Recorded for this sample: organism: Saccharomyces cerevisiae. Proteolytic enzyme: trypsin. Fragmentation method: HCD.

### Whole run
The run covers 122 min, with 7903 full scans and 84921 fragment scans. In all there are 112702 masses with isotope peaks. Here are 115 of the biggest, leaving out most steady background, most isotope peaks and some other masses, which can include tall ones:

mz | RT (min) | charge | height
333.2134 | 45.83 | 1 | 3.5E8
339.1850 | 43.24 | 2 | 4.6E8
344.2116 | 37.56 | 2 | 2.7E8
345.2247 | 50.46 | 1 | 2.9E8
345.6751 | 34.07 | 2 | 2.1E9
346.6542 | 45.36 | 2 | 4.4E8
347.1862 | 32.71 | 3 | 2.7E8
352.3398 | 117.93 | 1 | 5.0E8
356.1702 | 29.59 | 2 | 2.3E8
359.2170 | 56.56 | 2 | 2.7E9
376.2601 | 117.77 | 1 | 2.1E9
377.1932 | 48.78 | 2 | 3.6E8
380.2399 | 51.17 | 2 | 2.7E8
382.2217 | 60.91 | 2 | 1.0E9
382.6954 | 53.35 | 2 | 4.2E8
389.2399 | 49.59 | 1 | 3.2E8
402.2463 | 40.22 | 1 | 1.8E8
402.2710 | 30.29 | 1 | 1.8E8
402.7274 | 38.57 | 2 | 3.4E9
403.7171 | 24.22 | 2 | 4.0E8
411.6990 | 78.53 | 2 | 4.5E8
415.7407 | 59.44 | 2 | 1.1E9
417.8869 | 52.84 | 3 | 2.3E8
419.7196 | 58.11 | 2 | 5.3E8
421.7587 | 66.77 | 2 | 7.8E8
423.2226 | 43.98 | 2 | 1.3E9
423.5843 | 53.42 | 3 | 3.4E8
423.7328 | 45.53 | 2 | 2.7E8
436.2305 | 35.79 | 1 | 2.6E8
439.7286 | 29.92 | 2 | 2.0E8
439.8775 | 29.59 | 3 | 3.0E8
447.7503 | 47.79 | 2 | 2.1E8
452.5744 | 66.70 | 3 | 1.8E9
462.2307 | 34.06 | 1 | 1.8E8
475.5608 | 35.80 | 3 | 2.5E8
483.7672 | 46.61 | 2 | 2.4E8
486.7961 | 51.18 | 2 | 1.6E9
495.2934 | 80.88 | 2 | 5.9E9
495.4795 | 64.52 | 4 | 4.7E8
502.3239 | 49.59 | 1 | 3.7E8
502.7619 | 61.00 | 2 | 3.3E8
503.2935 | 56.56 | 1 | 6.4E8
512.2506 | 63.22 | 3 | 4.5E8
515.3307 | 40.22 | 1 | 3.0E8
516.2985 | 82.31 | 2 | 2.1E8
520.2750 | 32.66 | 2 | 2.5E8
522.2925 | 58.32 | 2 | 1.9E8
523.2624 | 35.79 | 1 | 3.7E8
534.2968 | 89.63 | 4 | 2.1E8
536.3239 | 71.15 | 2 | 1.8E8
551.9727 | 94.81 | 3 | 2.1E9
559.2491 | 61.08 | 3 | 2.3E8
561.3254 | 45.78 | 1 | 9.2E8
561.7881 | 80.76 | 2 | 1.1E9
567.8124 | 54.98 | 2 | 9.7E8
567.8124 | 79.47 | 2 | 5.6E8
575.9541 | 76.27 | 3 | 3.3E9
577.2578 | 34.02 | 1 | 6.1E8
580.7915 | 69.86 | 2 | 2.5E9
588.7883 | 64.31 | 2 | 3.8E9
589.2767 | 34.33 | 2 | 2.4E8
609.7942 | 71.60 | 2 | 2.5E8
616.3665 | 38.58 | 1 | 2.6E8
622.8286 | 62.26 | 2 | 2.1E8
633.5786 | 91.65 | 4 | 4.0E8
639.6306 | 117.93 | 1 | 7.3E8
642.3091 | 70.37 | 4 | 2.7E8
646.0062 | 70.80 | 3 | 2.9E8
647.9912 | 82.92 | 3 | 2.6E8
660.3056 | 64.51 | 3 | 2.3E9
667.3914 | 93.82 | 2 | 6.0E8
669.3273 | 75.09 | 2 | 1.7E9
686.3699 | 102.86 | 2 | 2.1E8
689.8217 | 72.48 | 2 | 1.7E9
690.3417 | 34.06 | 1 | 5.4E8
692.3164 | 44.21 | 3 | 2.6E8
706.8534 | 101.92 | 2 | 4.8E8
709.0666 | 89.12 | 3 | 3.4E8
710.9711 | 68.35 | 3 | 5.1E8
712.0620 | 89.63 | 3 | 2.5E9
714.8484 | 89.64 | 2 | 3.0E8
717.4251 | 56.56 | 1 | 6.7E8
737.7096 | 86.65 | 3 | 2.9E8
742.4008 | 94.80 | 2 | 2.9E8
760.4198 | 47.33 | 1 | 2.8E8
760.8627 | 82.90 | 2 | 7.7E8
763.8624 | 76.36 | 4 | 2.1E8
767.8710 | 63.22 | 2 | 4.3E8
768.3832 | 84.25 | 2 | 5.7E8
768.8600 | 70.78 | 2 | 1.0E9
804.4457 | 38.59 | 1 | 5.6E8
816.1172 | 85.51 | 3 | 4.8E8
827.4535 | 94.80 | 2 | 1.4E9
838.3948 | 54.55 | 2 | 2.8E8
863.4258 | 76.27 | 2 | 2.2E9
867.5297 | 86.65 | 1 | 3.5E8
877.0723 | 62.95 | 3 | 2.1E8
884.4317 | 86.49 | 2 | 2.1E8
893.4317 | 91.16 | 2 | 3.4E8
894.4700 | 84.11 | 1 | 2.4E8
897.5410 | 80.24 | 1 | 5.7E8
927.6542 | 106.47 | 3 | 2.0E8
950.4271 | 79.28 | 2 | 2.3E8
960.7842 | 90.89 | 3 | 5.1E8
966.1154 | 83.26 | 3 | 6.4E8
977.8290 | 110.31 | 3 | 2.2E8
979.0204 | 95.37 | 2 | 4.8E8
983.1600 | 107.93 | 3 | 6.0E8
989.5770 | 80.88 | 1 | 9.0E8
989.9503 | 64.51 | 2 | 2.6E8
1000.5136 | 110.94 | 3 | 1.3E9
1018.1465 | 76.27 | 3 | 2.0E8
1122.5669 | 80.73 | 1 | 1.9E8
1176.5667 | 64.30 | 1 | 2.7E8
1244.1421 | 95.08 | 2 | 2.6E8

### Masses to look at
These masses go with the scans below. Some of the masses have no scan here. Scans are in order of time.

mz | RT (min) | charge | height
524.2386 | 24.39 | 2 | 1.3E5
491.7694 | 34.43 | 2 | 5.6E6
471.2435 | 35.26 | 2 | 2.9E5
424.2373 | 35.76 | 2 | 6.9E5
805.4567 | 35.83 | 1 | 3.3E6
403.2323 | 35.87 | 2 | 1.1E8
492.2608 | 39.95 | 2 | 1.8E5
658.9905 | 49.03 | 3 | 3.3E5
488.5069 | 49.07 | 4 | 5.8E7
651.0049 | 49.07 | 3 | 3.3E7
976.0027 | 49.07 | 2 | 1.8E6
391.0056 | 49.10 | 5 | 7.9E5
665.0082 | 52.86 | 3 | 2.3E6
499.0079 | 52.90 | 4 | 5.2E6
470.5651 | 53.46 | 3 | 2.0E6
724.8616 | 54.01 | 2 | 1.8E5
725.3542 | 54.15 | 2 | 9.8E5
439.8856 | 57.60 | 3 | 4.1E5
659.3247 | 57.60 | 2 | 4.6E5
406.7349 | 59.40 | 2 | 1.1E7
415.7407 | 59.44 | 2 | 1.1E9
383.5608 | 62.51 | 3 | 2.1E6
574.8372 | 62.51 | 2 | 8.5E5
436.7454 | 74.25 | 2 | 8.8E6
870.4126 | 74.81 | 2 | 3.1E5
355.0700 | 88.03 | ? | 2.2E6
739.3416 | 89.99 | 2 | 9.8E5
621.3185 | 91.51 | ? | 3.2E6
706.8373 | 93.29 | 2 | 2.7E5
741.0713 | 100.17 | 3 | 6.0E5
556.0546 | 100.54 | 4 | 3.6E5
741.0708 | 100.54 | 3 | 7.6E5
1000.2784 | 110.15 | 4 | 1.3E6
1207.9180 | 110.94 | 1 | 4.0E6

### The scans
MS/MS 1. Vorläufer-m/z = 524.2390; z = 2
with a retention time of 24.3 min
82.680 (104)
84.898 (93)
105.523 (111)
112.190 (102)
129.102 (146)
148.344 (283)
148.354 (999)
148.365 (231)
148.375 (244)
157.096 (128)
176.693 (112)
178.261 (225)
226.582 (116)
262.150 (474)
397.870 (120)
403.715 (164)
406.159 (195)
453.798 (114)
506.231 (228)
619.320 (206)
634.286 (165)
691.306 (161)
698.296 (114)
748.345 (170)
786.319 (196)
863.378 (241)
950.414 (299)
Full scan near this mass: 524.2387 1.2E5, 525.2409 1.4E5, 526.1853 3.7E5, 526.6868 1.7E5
What each peak is:
* 262.150 = y2 +SR
* 619.320 = y5 +KND
* 748.345 = y6 +E
* 863.378 = y7 +D
* 950.414 = y8 +S
* 786.319 = b7
* 157.096 = a2
Putative peptide: PSDEKNDSR
Probability: 0.99

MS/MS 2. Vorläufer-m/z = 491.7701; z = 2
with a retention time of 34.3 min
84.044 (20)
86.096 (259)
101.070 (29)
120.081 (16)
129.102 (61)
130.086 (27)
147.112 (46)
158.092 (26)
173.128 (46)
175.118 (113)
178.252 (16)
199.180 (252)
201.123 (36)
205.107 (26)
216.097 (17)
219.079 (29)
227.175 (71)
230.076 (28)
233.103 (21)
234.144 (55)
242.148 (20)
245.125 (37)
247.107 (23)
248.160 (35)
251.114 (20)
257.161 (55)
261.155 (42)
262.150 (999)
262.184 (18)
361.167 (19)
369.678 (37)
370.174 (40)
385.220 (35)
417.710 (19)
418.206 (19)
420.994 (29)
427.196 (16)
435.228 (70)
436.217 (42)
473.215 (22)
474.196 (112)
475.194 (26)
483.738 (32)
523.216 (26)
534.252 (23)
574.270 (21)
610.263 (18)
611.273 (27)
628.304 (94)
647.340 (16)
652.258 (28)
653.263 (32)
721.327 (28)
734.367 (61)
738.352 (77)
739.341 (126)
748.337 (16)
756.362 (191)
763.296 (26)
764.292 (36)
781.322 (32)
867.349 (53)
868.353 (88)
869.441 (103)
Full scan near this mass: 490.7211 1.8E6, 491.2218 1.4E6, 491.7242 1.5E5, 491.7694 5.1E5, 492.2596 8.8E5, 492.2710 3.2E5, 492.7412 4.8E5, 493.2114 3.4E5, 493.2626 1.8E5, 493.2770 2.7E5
What each peak is:
* 147.112 = y1 +K
* 248.160 = y2 +T
* 385.220 = y3 +H
* 628.304 = y5 +NE
* 756.362 = y6 +Q
* 869.441 = y7 +L
* 435.228 = y7++
* 227.175 = b2 +IL
* 129.102 = y1-H2O
* 130.086 = y1-NH3
* 611.273 = y5-NH3
* 738.352 = y6-H2O
* 739.341 = y6-NH3
* 369.678 = y6-H2O++
* 370.174 = y6-NH3++
* 199.180 = a2
* 84.044 = E-H2O immonium
* 86.096 = L/I immonium
* 101.070 = Q immonium
Putative peptide: ILQNEHTK
Probability: 0.99

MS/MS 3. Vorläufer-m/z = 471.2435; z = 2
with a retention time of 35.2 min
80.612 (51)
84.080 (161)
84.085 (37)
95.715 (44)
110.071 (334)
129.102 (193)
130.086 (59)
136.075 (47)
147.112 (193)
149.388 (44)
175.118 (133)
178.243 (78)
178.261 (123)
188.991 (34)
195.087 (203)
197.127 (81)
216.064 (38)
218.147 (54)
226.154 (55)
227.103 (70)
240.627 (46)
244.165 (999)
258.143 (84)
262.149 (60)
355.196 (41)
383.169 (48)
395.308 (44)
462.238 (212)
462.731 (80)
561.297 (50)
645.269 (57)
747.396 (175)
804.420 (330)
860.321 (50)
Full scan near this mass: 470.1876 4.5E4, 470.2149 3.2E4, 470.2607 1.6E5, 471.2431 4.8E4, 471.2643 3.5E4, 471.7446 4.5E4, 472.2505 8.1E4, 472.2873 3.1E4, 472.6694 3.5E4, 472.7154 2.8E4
What each peak is:
* 175.118 = y1 +R
* 262.149 = y2 +S
* 561.297 = y5 +VEA
* 747.396 = y7 +SV
* 804.420 = y8 +G
* 195.087 = b2 +HG
* 240.627 = b5++ +SVV
* 462.731 = parent-NH3++
* 110.071 = H immonium
Putative peptide: HGSVVEASR
Probability: 0.99

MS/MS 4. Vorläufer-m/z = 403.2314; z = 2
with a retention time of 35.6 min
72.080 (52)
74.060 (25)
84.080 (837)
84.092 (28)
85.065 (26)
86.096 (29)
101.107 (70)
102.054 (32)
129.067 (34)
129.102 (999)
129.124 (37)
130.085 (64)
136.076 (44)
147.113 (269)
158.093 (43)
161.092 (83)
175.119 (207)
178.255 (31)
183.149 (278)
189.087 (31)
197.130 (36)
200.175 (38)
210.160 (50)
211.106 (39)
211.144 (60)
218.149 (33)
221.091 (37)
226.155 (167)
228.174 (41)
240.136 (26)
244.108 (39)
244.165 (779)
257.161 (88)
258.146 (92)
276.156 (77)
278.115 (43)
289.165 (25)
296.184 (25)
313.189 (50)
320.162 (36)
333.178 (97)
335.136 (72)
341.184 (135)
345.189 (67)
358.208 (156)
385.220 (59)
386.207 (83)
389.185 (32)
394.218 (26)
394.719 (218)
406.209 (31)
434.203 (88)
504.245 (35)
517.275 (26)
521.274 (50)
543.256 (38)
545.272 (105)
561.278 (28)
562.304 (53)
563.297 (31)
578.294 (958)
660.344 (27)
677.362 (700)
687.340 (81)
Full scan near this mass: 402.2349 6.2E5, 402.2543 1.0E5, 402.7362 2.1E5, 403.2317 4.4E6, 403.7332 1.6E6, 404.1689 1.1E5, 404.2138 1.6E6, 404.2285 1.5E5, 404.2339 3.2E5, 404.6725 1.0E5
What each peak is:
* 147.113 = y1 +K
* 244.165 = y2 +P
* 358.208 = y3 +N
* 521.274 = y4 +Y
* 578.294 = y5 +G
* 677.362 = y6 +V
* 228.174 = b2 +KV
* 562.304 = b5 +GYN
* 129.102 = y1-H2O
* 130.085 = y1-NH3
* 226.155 = y2-H2O
* 341.184 = y3-NH3
* 504.245 = y4-NH3
* 660.344 = y6-NH3
* 210.160 = b2-H2O
* 211.144 = b2-NH3
* 545.272 = b5-NH3
* 101.107 = a1
* 200.175 = a2
* 394.719 = parent-NH3++
* 221.091 = internal-GY
* 278.115 = internal-YN
* 320.162 = internal-VGY
* 335.136 = internal-GYN
* 434.203 = internal-VGYN
* 72.080 = V immonium
* 84.080 = K-NH3 immonium
* 136.076 = Y immonium
Putative peptide: KVGYNPK
Probability: 0.99

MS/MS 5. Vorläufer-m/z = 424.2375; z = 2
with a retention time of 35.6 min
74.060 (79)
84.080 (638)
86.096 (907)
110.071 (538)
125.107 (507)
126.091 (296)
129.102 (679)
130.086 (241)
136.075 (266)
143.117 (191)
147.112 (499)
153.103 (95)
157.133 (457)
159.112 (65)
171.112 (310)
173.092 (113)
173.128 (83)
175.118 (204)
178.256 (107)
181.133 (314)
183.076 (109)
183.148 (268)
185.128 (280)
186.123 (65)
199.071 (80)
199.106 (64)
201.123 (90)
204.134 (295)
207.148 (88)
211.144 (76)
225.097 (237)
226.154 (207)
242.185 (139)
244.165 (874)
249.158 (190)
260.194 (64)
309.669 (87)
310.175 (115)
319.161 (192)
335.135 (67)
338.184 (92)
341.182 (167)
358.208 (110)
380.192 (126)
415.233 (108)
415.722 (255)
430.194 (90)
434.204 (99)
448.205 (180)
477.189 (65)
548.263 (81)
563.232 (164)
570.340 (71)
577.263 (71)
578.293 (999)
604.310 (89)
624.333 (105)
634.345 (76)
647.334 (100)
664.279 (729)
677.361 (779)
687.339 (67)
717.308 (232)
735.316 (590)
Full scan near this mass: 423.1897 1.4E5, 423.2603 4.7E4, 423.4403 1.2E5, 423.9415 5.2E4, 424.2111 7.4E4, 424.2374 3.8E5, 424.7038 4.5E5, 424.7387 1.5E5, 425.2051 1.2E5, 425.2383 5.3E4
Relative to scan 4, the neutral mass is about 42.01 Da heavier. Shared peaks include scan 4's y1, y2, y3, y5 and y6. Shifted by that mass: scan 4's b5 to 604.310.
What each peak is:
* 147.112 = y1 +K
* 244.165 = y2 +P
* 358.208 = y3 +N
* 578.293 = y5 +GY
* 677.361 = y6 +V
* 171.112 = b1 +[Acetyl]-K
* 604.310 = b5
* 129.102 = y1-H2O
* 130.086 = y1-NH3
* 226.154 = y2-H2O
* 341.182 = y3-NH3
* 310.175 = b3-NH3
* 143.117 = a1
* 242.185 = a2
* 415.233 = parent-H2O++
* 415.722 = parent-NH3++
* 335.135 = internal-GYN
* 434.204 = internal-VGYN
* 84.080 = K-NH3 immonium
* 136.075 = Y immonium
Putative peptide: [Acetyl]-KVGYNPK
Probability: 0.90

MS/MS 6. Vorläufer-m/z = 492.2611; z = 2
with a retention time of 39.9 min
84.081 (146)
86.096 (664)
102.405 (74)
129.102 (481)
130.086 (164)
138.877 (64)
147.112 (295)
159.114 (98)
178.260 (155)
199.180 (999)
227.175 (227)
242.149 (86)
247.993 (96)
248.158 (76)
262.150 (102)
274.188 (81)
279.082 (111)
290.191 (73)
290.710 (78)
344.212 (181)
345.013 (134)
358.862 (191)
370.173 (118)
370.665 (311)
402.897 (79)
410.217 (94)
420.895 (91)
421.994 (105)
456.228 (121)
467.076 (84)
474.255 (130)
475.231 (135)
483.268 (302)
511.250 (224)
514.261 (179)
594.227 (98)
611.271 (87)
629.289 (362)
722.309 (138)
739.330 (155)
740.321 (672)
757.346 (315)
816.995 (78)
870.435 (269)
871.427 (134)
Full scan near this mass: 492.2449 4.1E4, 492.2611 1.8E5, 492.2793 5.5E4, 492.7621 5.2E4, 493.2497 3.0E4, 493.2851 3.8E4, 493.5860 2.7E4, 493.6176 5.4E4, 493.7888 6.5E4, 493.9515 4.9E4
Relative to scan 2, this peptide measures about 0.98 Da heavier. Shared peaks include that scan's b2, y1 and y2. Shifted by that mass: scan 2's y5 to 629.289, y6 to 757.346, y7 to 870.435.
What each peak is:
* 147.112 = y1 +K
* 248.158 = y2 +T
* 514.261 = y4 +EH
* 629.289 = y5 +N[Deamidated]
* 757.346 = y6 +Q
* 870.435 = y7 +L
* 227.175 = b2 +IL
* 129.102 = y1-H2O
* 130.086 = y1-NH3
* 611.271 = y5-H2O
* 739.330 = y6-H2O
* 740.321 = y6-NH3
* 370.173 = y6-H2O++
* 370.665 = y6-NH3++
* 199.180 = a2
* 242.149 = internal-LQ
* 84.081 = K-NH3 immonium
* 86.096 = L/I immonium
Putative peptide: ILQN[Deamidated]EHTK
Probability: 0.99

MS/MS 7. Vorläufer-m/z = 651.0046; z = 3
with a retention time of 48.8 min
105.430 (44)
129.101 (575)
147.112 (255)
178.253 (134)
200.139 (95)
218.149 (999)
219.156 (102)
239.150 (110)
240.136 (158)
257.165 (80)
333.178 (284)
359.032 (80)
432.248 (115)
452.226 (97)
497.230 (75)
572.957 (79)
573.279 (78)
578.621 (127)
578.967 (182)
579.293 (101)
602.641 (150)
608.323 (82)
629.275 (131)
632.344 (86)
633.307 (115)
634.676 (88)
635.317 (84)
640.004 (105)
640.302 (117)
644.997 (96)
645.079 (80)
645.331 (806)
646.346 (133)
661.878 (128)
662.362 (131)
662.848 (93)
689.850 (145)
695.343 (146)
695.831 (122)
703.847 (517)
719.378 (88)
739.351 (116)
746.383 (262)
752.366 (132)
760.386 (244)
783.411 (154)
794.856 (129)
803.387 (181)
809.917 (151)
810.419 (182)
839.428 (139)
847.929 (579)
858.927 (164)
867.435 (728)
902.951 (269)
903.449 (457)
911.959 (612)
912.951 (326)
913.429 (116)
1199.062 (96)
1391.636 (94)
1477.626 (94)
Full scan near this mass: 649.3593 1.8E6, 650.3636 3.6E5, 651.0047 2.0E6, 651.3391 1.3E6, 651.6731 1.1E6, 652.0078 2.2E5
What each peak is:
* 147.112 = y1 +K
* 218.149 = y2 +A
* 333.178 = y3 +D
* 432.248 = y4 +V
* 719.378 = y12++
* 783.411 = y13++ +Q
* 847.929 = y14++ +E
* 911.959 = y15++ +Q
* 257.165 = b2 +KQ
* 635.317 = b10++
* 703.847 = b11++ +H
* 760.386 = b12++ +I
* 809.917 = b13++ +V
* 867.435 = b14++ +D
* 902.951 = b15++ +A
* 129.101 = y1-H2O
* 200.139 = y2-H2O
* 839.428 = y14-NH3++
* 903.449 = y15-NH3++
* 239.150 = b2-H2O
* 240.136 = b2-NH3
* 497.230 = b4-NH3
* 739.351 = b6-H2O
* 695.343 = b11-NH3++
* 858.927 = b14-NH3++
* 644.997 = parent-H2O+++
* 645.331 = parent-NH3+++
* 810.419 = b13++ M+1
Putative peptide: KQEQDQIRNEHIVDAK
Probability: 0.99

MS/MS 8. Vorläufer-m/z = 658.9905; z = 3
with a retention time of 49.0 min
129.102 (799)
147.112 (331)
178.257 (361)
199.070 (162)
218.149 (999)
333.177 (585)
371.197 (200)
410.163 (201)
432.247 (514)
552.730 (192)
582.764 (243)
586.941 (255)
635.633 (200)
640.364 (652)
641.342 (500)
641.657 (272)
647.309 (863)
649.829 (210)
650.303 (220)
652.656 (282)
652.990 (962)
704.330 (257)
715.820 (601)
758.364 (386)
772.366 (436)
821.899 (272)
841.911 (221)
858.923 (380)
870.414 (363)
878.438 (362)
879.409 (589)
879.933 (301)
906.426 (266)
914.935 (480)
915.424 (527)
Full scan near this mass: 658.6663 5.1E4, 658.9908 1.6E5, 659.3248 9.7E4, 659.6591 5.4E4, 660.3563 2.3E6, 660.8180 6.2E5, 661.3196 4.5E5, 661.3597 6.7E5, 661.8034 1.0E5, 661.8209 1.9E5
What each peak is:
* 147.112 = y1 +K
* 218.149 = y2 +A
* 333.177 = y3 +D
* 432.247 = y4 +V
* 410.163 = b3 +KQE[Cation:Al]
* 582.764 = b9++
* 715.820 = b11++ +EH
* 772.366 = b12++ +I
* 821.899 = b13++ +V
* 879.409 = b14++ +D
* 914.935 = b15++ +A
* 129.102 = y1-H2O
* 915.424 = y15-NH3++
* 870.414 = b14-H2O++
* 906.426 = b15-NH3++
* 652.990 = parent-H2O+++
Putative peptide: KQEQDQIRNEHIVDAK with an aluminium ion in place of three protons (+23.958 Da) (unlocalised)
Probability: 0.40

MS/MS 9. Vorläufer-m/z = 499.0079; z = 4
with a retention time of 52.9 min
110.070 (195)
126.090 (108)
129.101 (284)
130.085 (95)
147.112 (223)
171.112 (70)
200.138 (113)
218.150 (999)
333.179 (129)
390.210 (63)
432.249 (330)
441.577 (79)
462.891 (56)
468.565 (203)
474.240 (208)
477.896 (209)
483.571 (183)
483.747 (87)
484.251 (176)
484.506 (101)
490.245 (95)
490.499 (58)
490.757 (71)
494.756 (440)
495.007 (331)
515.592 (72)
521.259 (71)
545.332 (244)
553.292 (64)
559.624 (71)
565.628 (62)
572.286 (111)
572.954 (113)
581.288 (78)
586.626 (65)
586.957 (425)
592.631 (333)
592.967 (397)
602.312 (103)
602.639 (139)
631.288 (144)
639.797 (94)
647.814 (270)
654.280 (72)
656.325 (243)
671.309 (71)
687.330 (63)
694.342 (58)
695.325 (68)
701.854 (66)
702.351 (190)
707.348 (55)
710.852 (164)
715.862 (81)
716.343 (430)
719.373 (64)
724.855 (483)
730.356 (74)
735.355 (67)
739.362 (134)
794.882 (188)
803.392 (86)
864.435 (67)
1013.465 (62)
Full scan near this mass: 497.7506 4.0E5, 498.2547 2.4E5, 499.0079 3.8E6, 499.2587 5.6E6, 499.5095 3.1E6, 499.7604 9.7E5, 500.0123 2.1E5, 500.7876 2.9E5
Relative to scan 7, the neutral mass is about 42.01 Da heavier. The peaks in common include scan 7's y1, y2, y3, y4 and y12++. Shifted by that mass, divided by the ion's charge: that scan's b10++ to 656.325, b11++ to 724.855.
What each peak is:
* 147.112 = y1 +K
* 218.150 = y2 +A
* 333.179 = y3 +D
* 432.249 = y4 +V
* 545.332 = y5 +I
* 441.577 = y11+++
* 719.373 = y12++ +D
* 565.628 = y14+++ +EQ
* 171.112 = b1 +[Acetyl]-K
* 671.309 = b5
* 656.325 = b10++
* 724.855 = b11++ +H
* 483.571 = b11+++
* 521.259 = b12+++ +I
* 592.631 = b14+++ +VD
* 129.101 = y1-H2O
* 130.085 = y1-NH3
* 200.138 = y2-H2O
* 710.852 = y12-NH3++
* 654.280 = b5-NH3
* 647.814 = b10-NH3++
* 716.343 = b11-NH3++
* 494.756 = parent-NH3++++
* 110.070 = H immonium
* 495.007 = parent-NH3++++ M+1
* 592.967 = b14+++ M+1
Putative peptide: [Acetyl]-KQEQDQIRNEHIVDAK
Probability: 0.85

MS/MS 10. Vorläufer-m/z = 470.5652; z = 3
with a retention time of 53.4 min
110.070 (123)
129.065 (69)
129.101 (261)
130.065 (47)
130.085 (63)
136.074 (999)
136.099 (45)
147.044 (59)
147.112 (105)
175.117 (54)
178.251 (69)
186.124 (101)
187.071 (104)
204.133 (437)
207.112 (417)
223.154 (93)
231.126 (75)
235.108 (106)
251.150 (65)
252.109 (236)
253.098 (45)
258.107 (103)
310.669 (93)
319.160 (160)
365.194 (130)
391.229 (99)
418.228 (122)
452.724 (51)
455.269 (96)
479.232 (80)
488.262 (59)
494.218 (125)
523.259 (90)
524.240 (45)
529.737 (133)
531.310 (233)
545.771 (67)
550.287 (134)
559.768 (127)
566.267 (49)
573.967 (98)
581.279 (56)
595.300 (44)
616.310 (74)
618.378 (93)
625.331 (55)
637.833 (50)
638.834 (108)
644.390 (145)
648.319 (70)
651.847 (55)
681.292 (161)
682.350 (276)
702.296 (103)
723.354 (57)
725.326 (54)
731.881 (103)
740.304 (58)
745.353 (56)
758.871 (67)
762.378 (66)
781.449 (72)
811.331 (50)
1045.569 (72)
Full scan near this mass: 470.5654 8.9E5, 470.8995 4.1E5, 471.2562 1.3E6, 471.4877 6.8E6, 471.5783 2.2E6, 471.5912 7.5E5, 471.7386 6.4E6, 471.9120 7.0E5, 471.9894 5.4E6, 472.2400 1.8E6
What each peak is:
* 147.112 = y1 +K
* 523.259 = y8++
* 252.109 = b3 +GGH
* 365.194 = b4 +I
* 648.319 = b6 +PW
* 762.378 = b7 +N
* 129.101 = y1-H2O
* 130.085 = y1-NH3
* 745.353 = b7-NH3
* 110.070 = H immonium
Putative peptide: GGHIPWNDEKEK
Probability: 0.90

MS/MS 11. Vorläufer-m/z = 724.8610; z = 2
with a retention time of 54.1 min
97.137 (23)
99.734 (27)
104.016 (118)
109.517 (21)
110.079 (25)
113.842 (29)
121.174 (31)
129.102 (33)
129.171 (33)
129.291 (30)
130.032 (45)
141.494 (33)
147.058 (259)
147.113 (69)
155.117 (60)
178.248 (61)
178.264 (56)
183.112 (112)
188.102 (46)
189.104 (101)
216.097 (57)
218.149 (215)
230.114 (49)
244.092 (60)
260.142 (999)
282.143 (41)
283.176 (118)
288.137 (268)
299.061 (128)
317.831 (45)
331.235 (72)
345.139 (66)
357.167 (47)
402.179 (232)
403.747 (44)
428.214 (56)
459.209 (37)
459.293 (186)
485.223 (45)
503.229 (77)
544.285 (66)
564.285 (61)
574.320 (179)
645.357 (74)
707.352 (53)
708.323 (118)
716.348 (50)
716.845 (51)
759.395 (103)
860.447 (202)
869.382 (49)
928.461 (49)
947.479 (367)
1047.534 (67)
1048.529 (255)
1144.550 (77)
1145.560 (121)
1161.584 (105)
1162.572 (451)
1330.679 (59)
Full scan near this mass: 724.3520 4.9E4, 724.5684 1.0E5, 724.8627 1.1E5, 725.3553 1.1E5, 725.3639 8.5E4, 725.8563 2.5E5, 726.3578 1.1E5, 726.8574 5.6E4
What each peak is:
* 147.113 = y1 +K
* 218.149 = y2 +A
* 331.235 = y3 +I
* 459.293 = y5 +GA
* 1047.534 = y11
* 1161.584 = y12 +N
* 288.137 = b2 +C[+71.0371]L
* 402.179 = b3 +N
* 503.229 = b4 +T
* 129.102 = y1-H2O
* 1144.550 = y12-NH3
* 485.223 = b4-H2O
* 147.058 = a1
* 260.142 = a2
* 716.348 = parent-NH3++
* 188.102 = internal-NT-CO
* 216.097 = internal-NT
* 716.845 = parent-NH3++ M+1
Putative peptide: C[+71.0371]LNTSTNANGAIAK
Probability: 0.90

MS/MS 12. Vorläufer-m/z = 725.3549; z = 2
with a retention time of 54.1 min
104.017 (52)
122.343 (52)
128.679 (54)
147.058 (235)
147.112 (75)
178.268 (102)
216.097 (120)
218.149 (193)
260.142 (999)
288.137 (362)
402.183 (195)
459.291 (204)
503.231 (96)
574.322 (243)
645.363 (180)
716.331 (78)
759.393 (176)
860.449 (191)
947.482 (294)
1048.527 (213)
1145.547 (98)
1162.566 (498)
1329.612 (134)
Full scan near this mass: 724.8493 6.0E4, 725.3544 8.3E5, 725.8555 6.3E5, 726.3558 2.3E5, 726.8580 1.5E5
Compared with scan 11, the neutral mass is about 0.99 Da heavier. The peaks in common include that scan's b2, b3, b4, y1, y2 and y5. Moved by the same mass: scan 11's y11 to 1048.527, y12 to 1162.566.
What each peak is:
* 147.112 = y1 +K
* 218.149 = y2 +A
* 459.291 = y5 +GAI
* 574.322 = y6 +N[+0.9840]
* 645.363 = y7 +A
* 759.393 = y8 +N
* 860.449 = y9 +T
* 947.482 = y10 +S
* 1048.527 = y11 +T
* 1162.566 = y12 +N
* 288.137 = b2 +C[+71.0371]L
* 402.183 = b3 +N
* 503.231 = b4 +T
* 1145.547 = y12-NH3
* 147.058 = a1
* 260.142 = a2
* 216.097 = internal-NT
Putative peptide: C[+71.0371]LNTSTNAN[+0.9840]GAIAK
Probability: 0.90

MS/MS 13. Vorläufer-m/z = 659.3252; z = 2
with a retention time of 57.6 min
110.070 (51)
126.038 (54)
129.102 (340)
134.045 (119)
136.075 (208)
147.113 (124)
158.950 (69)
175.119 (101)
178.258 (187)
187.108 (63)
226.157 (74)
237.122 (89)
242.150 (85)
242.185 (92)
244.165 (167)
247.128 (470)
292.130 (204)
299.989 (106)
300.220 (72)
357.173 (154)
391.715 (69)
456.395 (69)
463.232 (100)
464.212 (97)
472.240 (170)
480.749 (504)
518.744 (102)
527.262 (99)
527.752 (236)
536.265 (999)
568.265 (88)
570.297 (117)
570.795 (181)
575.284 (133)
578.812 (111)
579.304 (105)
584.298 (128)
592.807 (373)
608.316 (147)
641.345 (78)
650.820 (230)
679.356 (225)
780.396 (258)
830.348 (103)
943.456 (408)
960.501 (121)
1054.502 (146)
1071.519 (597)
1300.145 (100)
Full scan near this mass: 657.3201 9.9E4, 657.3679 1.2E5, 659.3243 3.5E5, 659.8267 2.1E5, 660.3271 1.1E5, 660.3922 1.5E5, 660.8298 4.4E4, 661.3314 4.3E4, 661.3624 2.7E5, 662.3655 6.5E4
What each peak is:
* 134.045 = y1 +D
* 247.128 = y2 +L
* 242.185 = b2 +LK
* 608.316 = b5 +DNH
* 679.356 = b6 +A
* 780.396 = b7 +T
* 943.456 = b8 +Y
* 472.240 = b8++
* 1071.519 = b9 +Q
* 536.265 = b9++
* 592.807 = b10++ +L
* 357.173 = y3-H2O
* 463.232 = b8-H2O++
* 1054.502 = b9-NH3
* 527.262 = b9-H2O++
* 527.752 = b9-NH3++
* 584.298 = b10-NH3++
* 650.820 = parent-NH3++
* 242.150 = internal-QL
* 292.130 = internal-YQ
* 464.212 = internal-ATYQ
* 110.070 = H immonium
* 136.075 = Y immonium
Putative peptide: LKDNHATYQLD
Probability: 0.98

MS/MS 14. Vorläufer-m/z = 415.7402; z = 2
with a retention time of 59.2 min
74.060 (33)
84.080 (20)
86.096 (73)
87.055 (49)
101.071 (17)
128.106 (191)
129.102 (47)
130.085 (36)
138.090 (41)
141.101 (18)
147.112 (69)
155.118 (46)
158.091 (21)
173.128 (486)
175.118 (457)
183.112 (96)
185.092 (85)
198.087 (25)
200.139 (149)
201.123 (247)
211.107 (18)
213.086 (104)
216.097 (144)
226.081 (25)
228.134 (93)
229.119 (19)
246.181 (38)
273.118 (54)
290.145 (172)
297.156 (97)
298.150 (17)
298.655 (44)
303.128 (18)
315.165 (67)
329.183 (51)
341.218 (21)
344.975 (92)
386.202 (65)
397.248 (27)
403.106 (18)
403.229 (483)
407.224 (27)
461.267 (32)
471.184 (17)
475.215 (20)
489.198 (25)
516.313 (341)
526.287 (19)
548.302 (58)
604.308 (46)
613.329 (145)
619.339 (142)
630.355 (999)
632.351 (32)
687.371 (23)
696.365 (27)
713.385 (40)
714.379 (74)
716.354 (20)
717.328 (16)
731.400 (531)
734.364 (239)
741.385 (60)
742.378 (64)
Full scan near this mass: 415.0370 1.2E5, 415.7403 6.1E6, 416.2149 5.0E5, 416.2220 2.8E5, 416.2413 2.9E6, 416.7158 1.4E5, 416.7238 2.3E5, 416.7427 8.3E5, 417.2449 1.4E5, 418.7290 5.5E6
What each peak is:
* 175.118 = y1 +R
* 290.145 = y2 +D
* 403.229 = y3 +I
* 516.313 = y4 +I
* 630.355 = y5 +N
* 731.400 = y6 +T
* 201.123 = b2 +VT
* 315.165 = b3 +N
* 158.091 = y1-NH3
* 273.118 = y2-NH3
* 386.202 = y3-NH3
* 613.329 = y5-NH3
* 713.385 = y6-H2O
* 714.379 = y6-NH3
* 183.112 = b2-H2O
* 297.156 = b3-H2O
* 173.128 = a2
* 407.224 = parent-NH3++
* 198.087 = internal-TN-H2O
* 200.139 = internal-NI-CO
* 216.097 = internal-TN
* 228.134 = internal-NI
* 229.119 = internal-ID
* 329.183 = internal-TNI
* 341.218 = internal-NII
* 74.060 = T immonium
* 86.096 = L/I immonium
* 87.055 = N immonium
Putative peptide: VTNIIDR
Probability: 0.50
Close rivals: VTNILDR - 0.50

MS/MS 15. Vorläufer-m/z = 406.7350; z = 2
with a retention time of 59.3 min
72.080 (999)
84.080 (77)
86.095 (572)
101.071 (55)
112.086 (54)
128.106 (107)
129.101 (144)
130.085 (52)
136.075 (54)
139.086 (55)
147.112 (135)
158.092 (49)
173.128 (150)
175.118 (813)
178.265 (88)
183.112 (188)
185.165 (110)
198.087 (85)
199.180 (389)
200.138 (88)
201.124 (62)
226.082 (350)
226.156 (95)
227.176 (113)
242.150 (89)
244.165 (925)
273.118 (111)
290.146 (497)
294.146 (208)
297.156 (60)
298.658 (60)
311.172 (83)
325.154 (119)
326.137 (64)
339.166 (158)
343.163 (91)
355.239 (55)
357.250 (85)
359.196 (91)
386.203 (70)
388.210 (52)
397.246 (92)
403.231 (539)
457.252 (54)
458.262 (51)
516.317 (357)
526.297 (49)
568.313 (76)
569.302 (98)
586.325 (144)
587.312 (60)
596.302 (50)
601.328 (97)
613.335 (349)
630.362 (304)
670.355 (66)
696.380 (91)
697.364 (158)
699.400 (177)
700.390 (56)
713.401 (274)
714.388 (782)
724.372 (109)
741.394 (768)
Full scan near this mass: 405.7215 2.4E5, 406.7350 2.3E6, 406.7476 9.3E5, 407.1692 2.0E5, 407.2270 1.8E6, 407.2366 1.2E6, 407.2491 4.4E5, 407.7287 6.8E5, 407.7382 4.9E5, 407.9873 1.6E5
What each peak is:
* 175.118 = y1 +R
* 290.146 = y2 +D
* 403.231 = y3 +I
* 516.317 = y4 +I
* 630.362 = y5 +N
* 713.401 = y6 +T[Dehydrated]
* 183.112 = b2 +VT[Dehydrated]
* 297.156 = b3 +N
* 158.092 = y1-NH3
* 273.118 = y2-NH3
* 386.203 = y3-NH3
* 613.335 = y5-NH3
* 696.380 = y6-NH3
* 198.087 = internal-T[Dehydrated]N
* 199.180 = internal-II-CO
* 227.176 = internal-II
* 311.172 = internal-T[Dehydrated]NI
* 72.080 = V immonium
* 86.095 = L/I immonium
* 112.086 = R-NH3 immonium
Putative peptide: VT[Dehydrated]NIIDR
Probability: 0.45
Close rivals: VT[Dehydrated]NILDR - 0.45

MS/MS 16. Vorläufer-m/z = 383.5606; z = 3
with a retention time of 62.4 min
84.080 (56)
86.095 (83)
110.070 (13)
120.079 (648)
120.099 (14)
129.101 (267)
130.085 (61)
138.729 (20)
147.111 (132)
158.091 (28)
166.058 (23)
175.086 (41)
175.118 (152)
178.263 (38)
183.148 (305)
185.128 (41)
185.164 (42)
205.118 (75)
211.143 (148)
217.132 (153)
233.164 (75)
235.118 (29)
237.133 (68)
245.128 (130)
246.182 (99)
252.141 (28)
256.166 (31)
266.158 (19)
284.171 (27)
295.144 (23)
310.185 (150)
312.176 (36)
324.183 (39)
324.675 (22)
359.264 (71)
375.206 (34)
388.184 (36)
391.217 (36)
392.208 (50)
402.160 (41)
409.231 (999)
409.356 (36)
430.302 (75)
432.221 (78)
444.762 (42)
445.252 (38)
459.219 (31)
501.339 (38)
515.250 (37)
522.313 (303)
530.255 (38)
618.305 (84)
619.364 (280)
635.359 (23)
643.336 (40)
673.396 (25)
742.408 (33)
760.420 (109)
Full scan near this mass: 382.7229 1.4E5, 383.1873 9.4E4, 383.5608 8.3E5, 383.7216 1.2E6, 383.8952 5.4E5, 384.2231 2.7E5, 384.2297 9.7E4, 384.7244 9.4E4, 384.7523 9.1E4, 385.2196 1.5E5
What each peak is:
* 147.111 = y1 +K
* 246.182 = y2 +V
* 359.264 = y3 +L
* 430.302 = y4 +A
* 501.339 = y5 +A
* 673.396 = y7 +GD
* 760.420 = y8 +S
* 444.762 = y9++ +K
* 324.675 = b6++
* 129.101 = y1-H2O
* 130.085 = y1-NH3
* 742.408 = y8-H2O
* 233.164 = a2
* 256.166 = internal-AAL
* 388.184 = internal-KSGD
* 84.080 = K-NH3 immonium
* 86.095 = L/I immonium
* 120.079 = F immonium
Putative peptide: FLKSGDAALVK
Probability: 0.99

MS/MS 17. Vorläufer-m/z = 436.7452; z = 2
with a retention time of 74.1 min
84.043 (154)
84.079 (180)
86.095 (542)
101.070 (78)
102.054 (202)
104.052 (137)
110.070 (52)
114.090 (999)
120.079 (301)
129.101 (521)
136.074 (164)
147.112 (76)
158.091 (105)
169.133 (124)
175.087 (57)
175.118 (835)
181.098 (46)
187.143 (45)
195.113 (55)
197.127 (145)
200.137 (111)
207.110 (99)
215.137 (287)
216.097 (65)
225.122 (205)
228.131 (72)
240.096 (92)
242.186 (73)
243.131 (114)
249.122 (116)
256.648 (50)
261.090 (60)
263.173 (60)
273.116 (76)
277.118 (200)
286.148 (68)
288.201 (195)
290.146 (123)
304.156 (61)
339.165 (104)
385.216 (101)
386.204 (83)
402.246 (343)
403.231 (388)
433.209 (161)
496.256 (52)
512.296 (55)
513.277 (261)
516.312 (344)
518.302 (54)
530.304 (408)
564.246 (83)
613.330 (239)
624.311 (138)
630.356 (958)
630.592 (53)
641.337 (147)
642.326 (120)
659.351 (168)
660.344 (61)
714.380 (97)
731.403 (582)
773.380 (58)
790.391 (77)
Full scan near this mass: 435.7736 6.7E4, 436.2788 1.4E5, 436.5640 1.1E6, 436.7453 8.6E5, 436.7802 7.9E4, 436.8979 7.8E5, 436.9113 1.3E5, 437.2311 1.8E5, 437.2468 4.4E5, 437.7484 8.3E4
What each peak is:
* 175.118 = y1 +R
* 290.146 = y2 +D
* 403.231 = y3 +I
* 516.312 = y4 +I
* 630.356 = y5 +N
* 731.403 = y6 +T
* 243.131 = b2 +[Acetyl]-VT
* 158.091 = y1-NH3
* 273.116 = y2-NH3
* 385.216 = y3-H2O
* 386.204 = y3-NH3
* 613.330 = y5-NH3
* 714.380 = y6-NH3
* 225.122 = b2-H2O
* 339.165 = b3-H2O
* 114.090 = a1
* 215.137 = a2
* 216.097 = internal-TN
* 86.095 = L/I immonium
Putative peptide: [Acetyl]-VTNIIDR
Probability: 0.45
Close rivals: [Acetyl]-VTNILDR - 0.45

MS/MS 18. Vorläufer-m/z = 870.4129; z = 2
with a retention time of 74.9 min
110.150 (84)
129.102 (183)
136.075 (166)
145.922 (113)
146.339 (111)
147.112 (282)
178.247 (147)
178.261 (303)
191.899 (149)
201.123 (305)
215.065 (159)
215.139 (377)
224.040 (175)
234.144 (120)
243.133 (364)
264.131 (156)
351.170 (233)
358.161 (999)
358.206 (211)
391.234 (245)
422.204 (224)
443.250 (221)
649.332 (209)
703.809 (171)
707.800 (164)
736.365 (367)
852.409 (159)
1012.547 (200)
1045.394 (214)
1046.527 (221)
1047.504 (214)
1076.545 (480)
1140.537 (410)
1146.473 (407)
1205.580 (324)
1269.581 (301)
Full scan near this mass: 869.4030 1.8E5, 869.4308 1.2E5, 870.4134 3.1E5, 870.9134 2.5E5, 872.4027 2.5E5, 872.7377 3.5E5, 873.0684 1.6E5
What each peak is:
* 147.112 = y1 +K
* 351.170 = y3 +GM[Oxidation]
* 422.204 = y4 +A
* 649.332 = y6 +NL
* 736.365 = y7 +S
* 1140.537 = y11
* 1269.581 = y12 +E
* 243.133 = b2 +IE
* 358.161 = b3 +D
* 129.102 = y1-H2O
* 358.206 = y4-CH4SO
* 1076.545 = y11-CH4SO
* 1205.580 = y12-CH4SO
* 215.139 = a2
Putative peptide: IEDIEGTM[Oxidation]VSNLAGM[Oxidation]K
Probability: 0.99

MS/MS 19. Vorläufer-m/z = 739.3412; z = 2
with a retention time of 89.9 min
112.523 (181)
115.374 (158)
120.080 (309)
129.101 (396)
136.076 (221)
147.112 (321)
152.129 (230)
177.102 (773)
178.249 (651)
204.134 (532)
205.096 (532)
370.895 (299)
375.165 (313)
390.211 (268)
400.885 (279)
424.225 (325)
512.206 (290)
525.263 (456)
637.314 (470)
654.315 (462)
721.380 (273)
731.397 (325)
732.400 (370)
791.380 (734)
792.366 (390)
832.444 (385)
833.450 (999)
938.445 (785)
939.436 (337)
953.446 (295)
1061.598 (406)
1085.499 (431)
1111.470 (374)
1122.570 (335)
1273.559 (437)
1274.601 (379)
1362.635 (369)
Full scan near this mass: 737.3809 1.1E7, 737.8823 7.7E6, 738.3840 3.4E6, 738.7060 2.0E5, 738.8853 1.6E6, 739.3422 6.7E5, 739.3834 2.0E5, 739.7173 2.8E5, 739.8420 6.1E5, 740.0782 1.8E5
What each peak is:
* 147.112 = y1 +K
* 204.134 = y2 +G
* 424.225 = y4 +GY
* 525.263 = y5 +T
* 654.315 = y6 +E
* 791.380 = y7 +H
* 938.445 = y8 +F
* 1085.499 = y9 +F
* 1273.559 = y11 +ST
* 205.096 = b2 +GF
* 1111.470 = b10
* 129.101 = y1-H2O
* 375.165 = b4-H2O
* 177.102 = a2
* 120.080 = F immonium
* 136.076 = Y immonium
Putative peptide: GFSTFFHETGYGK
Probability: 0.99

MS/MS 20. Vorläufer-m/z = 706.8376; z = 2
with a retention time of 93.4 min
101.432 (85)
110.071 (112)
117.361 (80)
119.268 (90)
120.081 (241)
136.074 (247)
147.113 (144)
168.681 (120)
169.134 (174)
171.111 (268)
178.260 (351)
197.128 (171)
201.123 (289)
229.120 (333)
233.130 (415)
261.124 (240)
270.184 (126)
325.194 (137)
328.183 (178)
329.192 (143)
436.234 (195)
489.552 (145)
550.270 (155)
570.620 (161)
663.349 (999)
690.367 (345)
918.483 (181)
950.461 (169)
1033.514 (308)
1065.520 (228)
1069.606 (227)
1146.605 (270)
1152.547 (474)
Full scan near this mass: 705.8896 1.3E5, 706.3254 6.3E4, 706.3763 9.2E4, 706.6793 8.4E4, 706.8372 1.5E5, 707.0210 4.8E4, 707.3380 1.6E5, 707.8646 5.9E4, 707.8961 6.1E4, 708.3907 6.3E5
What each peak is:
* 436.234 = y3 +NFR
* 550.270 = y4 +N
* 663.349 = y5 +L
* 1065.520 = y8 +DC[+71.0371]L
* 1152.547 = y9 +S
* 261.124 = b2 +M[+15.9949]L
* 197.128 = b2-CH4SO
* 233.130 = a2
* 120.081 = F immonium
Putative peptide: M[+15.9949]LSDC[+71.0371]LLNNFR
Probability: 0.90

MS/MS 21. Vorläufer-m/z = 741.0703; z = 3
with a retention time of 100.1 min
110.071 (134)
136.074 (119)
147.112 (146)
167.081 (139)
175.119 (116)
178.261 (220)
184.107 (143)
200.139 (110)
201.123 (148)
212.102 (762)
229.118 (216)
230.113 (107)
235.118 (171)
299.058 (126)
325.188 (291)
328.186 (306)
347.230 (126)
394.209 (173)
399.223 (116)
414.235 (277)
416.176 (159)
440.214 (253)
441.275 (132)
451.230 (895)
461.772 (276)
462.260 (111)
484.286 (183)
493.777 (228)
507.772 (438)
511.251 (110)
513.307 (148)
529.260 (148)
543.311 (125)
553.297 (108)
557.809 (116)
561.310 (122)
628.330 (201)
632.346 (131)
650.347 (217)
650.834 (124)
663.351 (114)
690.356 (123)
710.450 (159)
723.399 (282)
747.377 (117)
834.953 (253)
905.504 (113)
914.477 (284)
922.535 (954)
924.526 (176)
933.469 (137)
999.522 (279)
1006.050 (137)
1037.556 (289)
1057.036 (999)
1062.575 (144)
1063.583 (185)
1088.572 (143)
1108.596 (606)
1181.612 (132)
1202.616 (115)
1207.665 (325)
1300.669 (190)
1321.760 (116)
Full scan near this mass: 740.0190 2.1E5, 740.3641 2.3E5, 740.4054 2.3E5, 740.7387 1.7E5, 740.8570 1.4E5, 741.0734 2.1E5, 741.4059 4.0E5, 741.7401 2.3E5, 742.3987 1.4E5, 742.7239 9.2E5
What each peak is:
* 147.112 = y1 +K
* 347.230 = y3 +SI
* 484.286 = y4 +H
* 710.450 = y6 +LL
* 922.535 = y8 +PD
* 461.772 = y8++
* 1037.556 = y9 +D
* 1108.596 = y10 +A
* 1207.665 = y11 +V
* 834.953 = y15++
* 1062.575 = y19++
* 212.102 = b2 +PN
* 325.188 = b3 +I
* 440.214 = b4 +D
* 553.297 = b5 +L
* 650.347 = b6 +P
* 394.209 = b7++ +H
* 451.230 = b8++ +N
* 507.772 = b9++ +L
* 905.504 = y8-NH3
* 632.346 = b6-H2O
* 690.356 = b13-NH3++
* 747.377 = b14-H2O++
* 184.107 = a2
* 201.123 = internal-SI
* 229.118 = internal-ID
* 235.118 = internal-PH
* 399.223 = internal-LVAD
* 561.310 = internal-PHNLV
* 110.071 = H immonium
Putative peptide: PNIDLPHNLVADPDLLHSIK
Probability: 0.99

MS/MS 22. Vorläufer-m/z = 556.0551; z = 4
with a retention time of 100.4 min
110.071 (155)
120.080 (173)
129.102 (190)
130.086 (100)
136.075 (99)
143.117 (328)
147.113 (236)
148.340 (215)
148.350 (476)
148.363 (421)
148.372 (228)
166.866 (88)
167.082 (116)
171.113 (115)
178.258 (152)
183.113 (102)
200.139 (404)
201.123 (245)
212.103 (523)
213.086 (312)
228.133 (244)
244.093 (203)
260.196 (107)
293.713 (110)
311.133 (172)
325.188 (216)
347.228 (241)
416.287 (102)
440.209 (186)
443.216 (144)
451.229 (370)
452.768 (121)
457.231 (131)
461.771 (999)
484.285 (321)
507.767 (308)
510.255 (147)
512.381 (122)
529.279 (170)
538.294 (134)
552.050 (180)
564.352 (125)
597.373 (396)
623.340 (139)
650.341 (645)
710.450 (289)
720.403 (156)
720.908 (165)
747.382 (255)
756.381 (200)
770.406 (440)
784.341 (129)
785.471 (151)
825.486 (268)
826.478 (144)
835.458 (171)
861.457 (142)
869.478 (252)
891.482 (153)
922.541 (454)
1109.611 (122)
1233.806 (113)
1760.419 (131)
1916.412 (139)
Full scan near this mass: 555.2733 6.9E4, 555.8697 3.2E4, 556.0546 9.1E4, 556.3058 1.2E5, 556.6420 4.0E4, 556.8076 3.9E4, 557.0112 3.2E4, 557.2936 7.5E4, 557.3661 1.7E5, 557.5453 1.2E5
Same neutral mass as scan 21, in a different charge state and at about the same time. Shared peaks include scan 21's b8++, b9++, y1, y3, y4, y6, y8 and y8++.
What each peak is:
* 147.113 = y1 +K
* 260.196 = y2 +I
* 347.228 = y3 +S
* 484.285 = y4 +H
* 597.373 = y5 +L
* 710.450 = y6 +L
* 825.486 = y7 +D
* 922.541 = y8 +P
* 461.771 = y8++
* 891.482 = y16++
* 212.103 = b2 +PN
* 325.188 = b3 +I
* 440.209 = b4 +D
* 650.341 = b6 +LP
* 451.229 = b8++ +HN
* 507.767 = b9++ +L
* 756.381 = b14++
* 869.478 = b16++ +LL
* 129.102 = y1-H2O
* 130.086 = y1-NH3
* 452.768 = y8-H2O++
* 747.382 = b14-H2O++
* 143.117 = internal-VA-CO
* 171.113 = internal-VA
* 183.113 = internal-SI-H2O
* 200.139 = internal-NI-CO
* 201.123 = internal-SI
* 213.086 = internal-DP
* 228.133 = internal-NI
* 110.071 = H immonium
Putative peptide: PNIDLPHNLVADPDLLHSIK
Probability: 0.99

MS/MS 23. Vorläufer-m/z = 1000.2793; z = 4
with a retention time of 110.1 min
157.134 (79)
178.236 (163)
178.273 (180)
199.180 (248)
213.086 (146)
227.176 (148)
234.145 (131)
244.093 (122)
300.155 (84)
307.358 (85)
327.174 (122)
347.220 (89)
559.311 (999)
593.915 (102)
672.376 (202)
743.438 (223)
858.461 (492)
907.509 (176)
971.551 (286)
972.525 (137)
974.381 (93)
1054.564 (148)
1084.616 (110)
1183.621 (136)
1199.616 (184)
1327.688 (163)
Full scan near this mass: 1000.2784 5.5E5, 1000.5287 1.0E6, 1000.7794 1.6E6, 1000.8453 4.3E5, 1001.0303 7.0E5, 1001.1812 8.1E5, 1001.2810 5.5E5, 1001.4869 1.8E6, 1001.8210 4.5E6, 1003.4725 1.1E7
What each peak is:
* 234.145 = y2 +SK
* 559.311 = y5 +PDI
* 743.438 = y7 +AI
* 858.461 = y8 +D
* 971.551 = y9 +L
* 1084.616 = y10 +L
* 1327.688 = y12 +QD
* 1199.616 = y22++
* 227.176 = b2 +IL
* 199.180 = a2
* 213.086 = internal-PD
* 244.093 = internal-QD
* 300.155 = internal-AID
Putative peptide: ILGTGGTIASKAIDSSQTAGYHVDLTIQDLLDAIPDISK
Probability: 0.60

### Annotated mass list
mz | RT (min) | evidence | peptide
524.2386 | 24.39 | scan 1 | PSDEKNDSR
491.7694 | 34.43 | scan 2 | ILQNEHTK
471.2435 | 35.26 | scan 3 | HGSVVEASR
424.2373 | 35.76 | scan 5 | [Acetyl]-KVGYNPK
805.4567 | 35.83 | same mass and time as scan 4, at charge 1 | KVGYNPK
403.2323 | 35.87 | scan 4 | KVGYNPK
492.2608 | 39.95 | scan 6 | ILQN[Deamidated]EHTK
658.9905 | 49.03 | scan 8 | KQEQDQIRNEHIVDAK with an aluminium ion in place of three protons (+23.958 Da); the site is not settled (only a guess)
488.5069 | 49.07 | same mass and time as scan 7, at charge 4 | KQEQDQIRNEHIVDAK
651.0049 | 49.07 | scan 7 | KQEQDQIRNEHIVDAK
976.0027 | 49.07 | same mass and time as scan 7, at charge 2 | KQEQDQIRNEHIVDAK
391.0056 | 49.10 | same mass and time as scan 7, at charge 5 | KQEQDQIRNEHIVDAK
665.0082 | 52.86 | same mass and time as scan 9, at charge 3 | [Acetyl]-KQEQDQIRNEHIVDAK
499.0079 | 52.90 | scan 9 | [Acetyl]-KQEQDQIRNEHIVDAK
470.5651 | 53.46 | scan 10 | GGHIPWNDEKEK
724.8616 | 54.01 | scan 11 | C[+71.0371]LNTSTNANGAIAK
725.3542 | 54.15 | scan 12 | C[+71.0371]LNTSTNAN[+0.9840]GAIAK
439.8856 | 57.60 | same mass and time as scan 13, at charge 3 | LKDNHATYQLD
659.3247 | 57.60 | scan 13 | LKDNHATYQLD
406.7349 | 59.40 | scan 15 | VT[Dehydrated]NIIDR (I or L uncertain)
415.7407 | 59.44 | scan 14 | VTNIIDR (I or L uncertain)
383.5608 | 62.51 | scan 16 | FLKSGDAALVK
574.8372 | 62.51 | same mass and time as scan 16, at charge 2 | FLKSGDAALVK
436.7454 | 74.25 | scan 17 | [Acetyl]-VTNIIDR (I or L uncertain)
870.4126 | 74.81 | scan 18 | IEDIEGTM[Oxidation]VSNLAGM[Oxidation]K
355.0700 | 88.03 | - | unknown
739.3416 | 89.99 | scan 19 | GFSTFFHETGYGK
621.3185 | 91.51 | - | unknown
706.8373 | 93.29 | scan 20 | M[+15.9949]LSDC[+71.0371]LLNNFR
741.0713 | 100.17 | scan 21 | PNIDLPHNLVADPDLLHSIK
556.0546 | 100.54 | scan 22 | PNIDLPHNLVADPDLLHSIK
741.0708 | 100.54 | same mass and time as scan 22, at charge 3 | PNIDLPHNLVADPDLLHSIK
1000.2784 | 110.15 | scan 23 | ILGTGGTIASKAIDSSQTAGYHVDLTIQDLLDAIPDISK (uncertain)
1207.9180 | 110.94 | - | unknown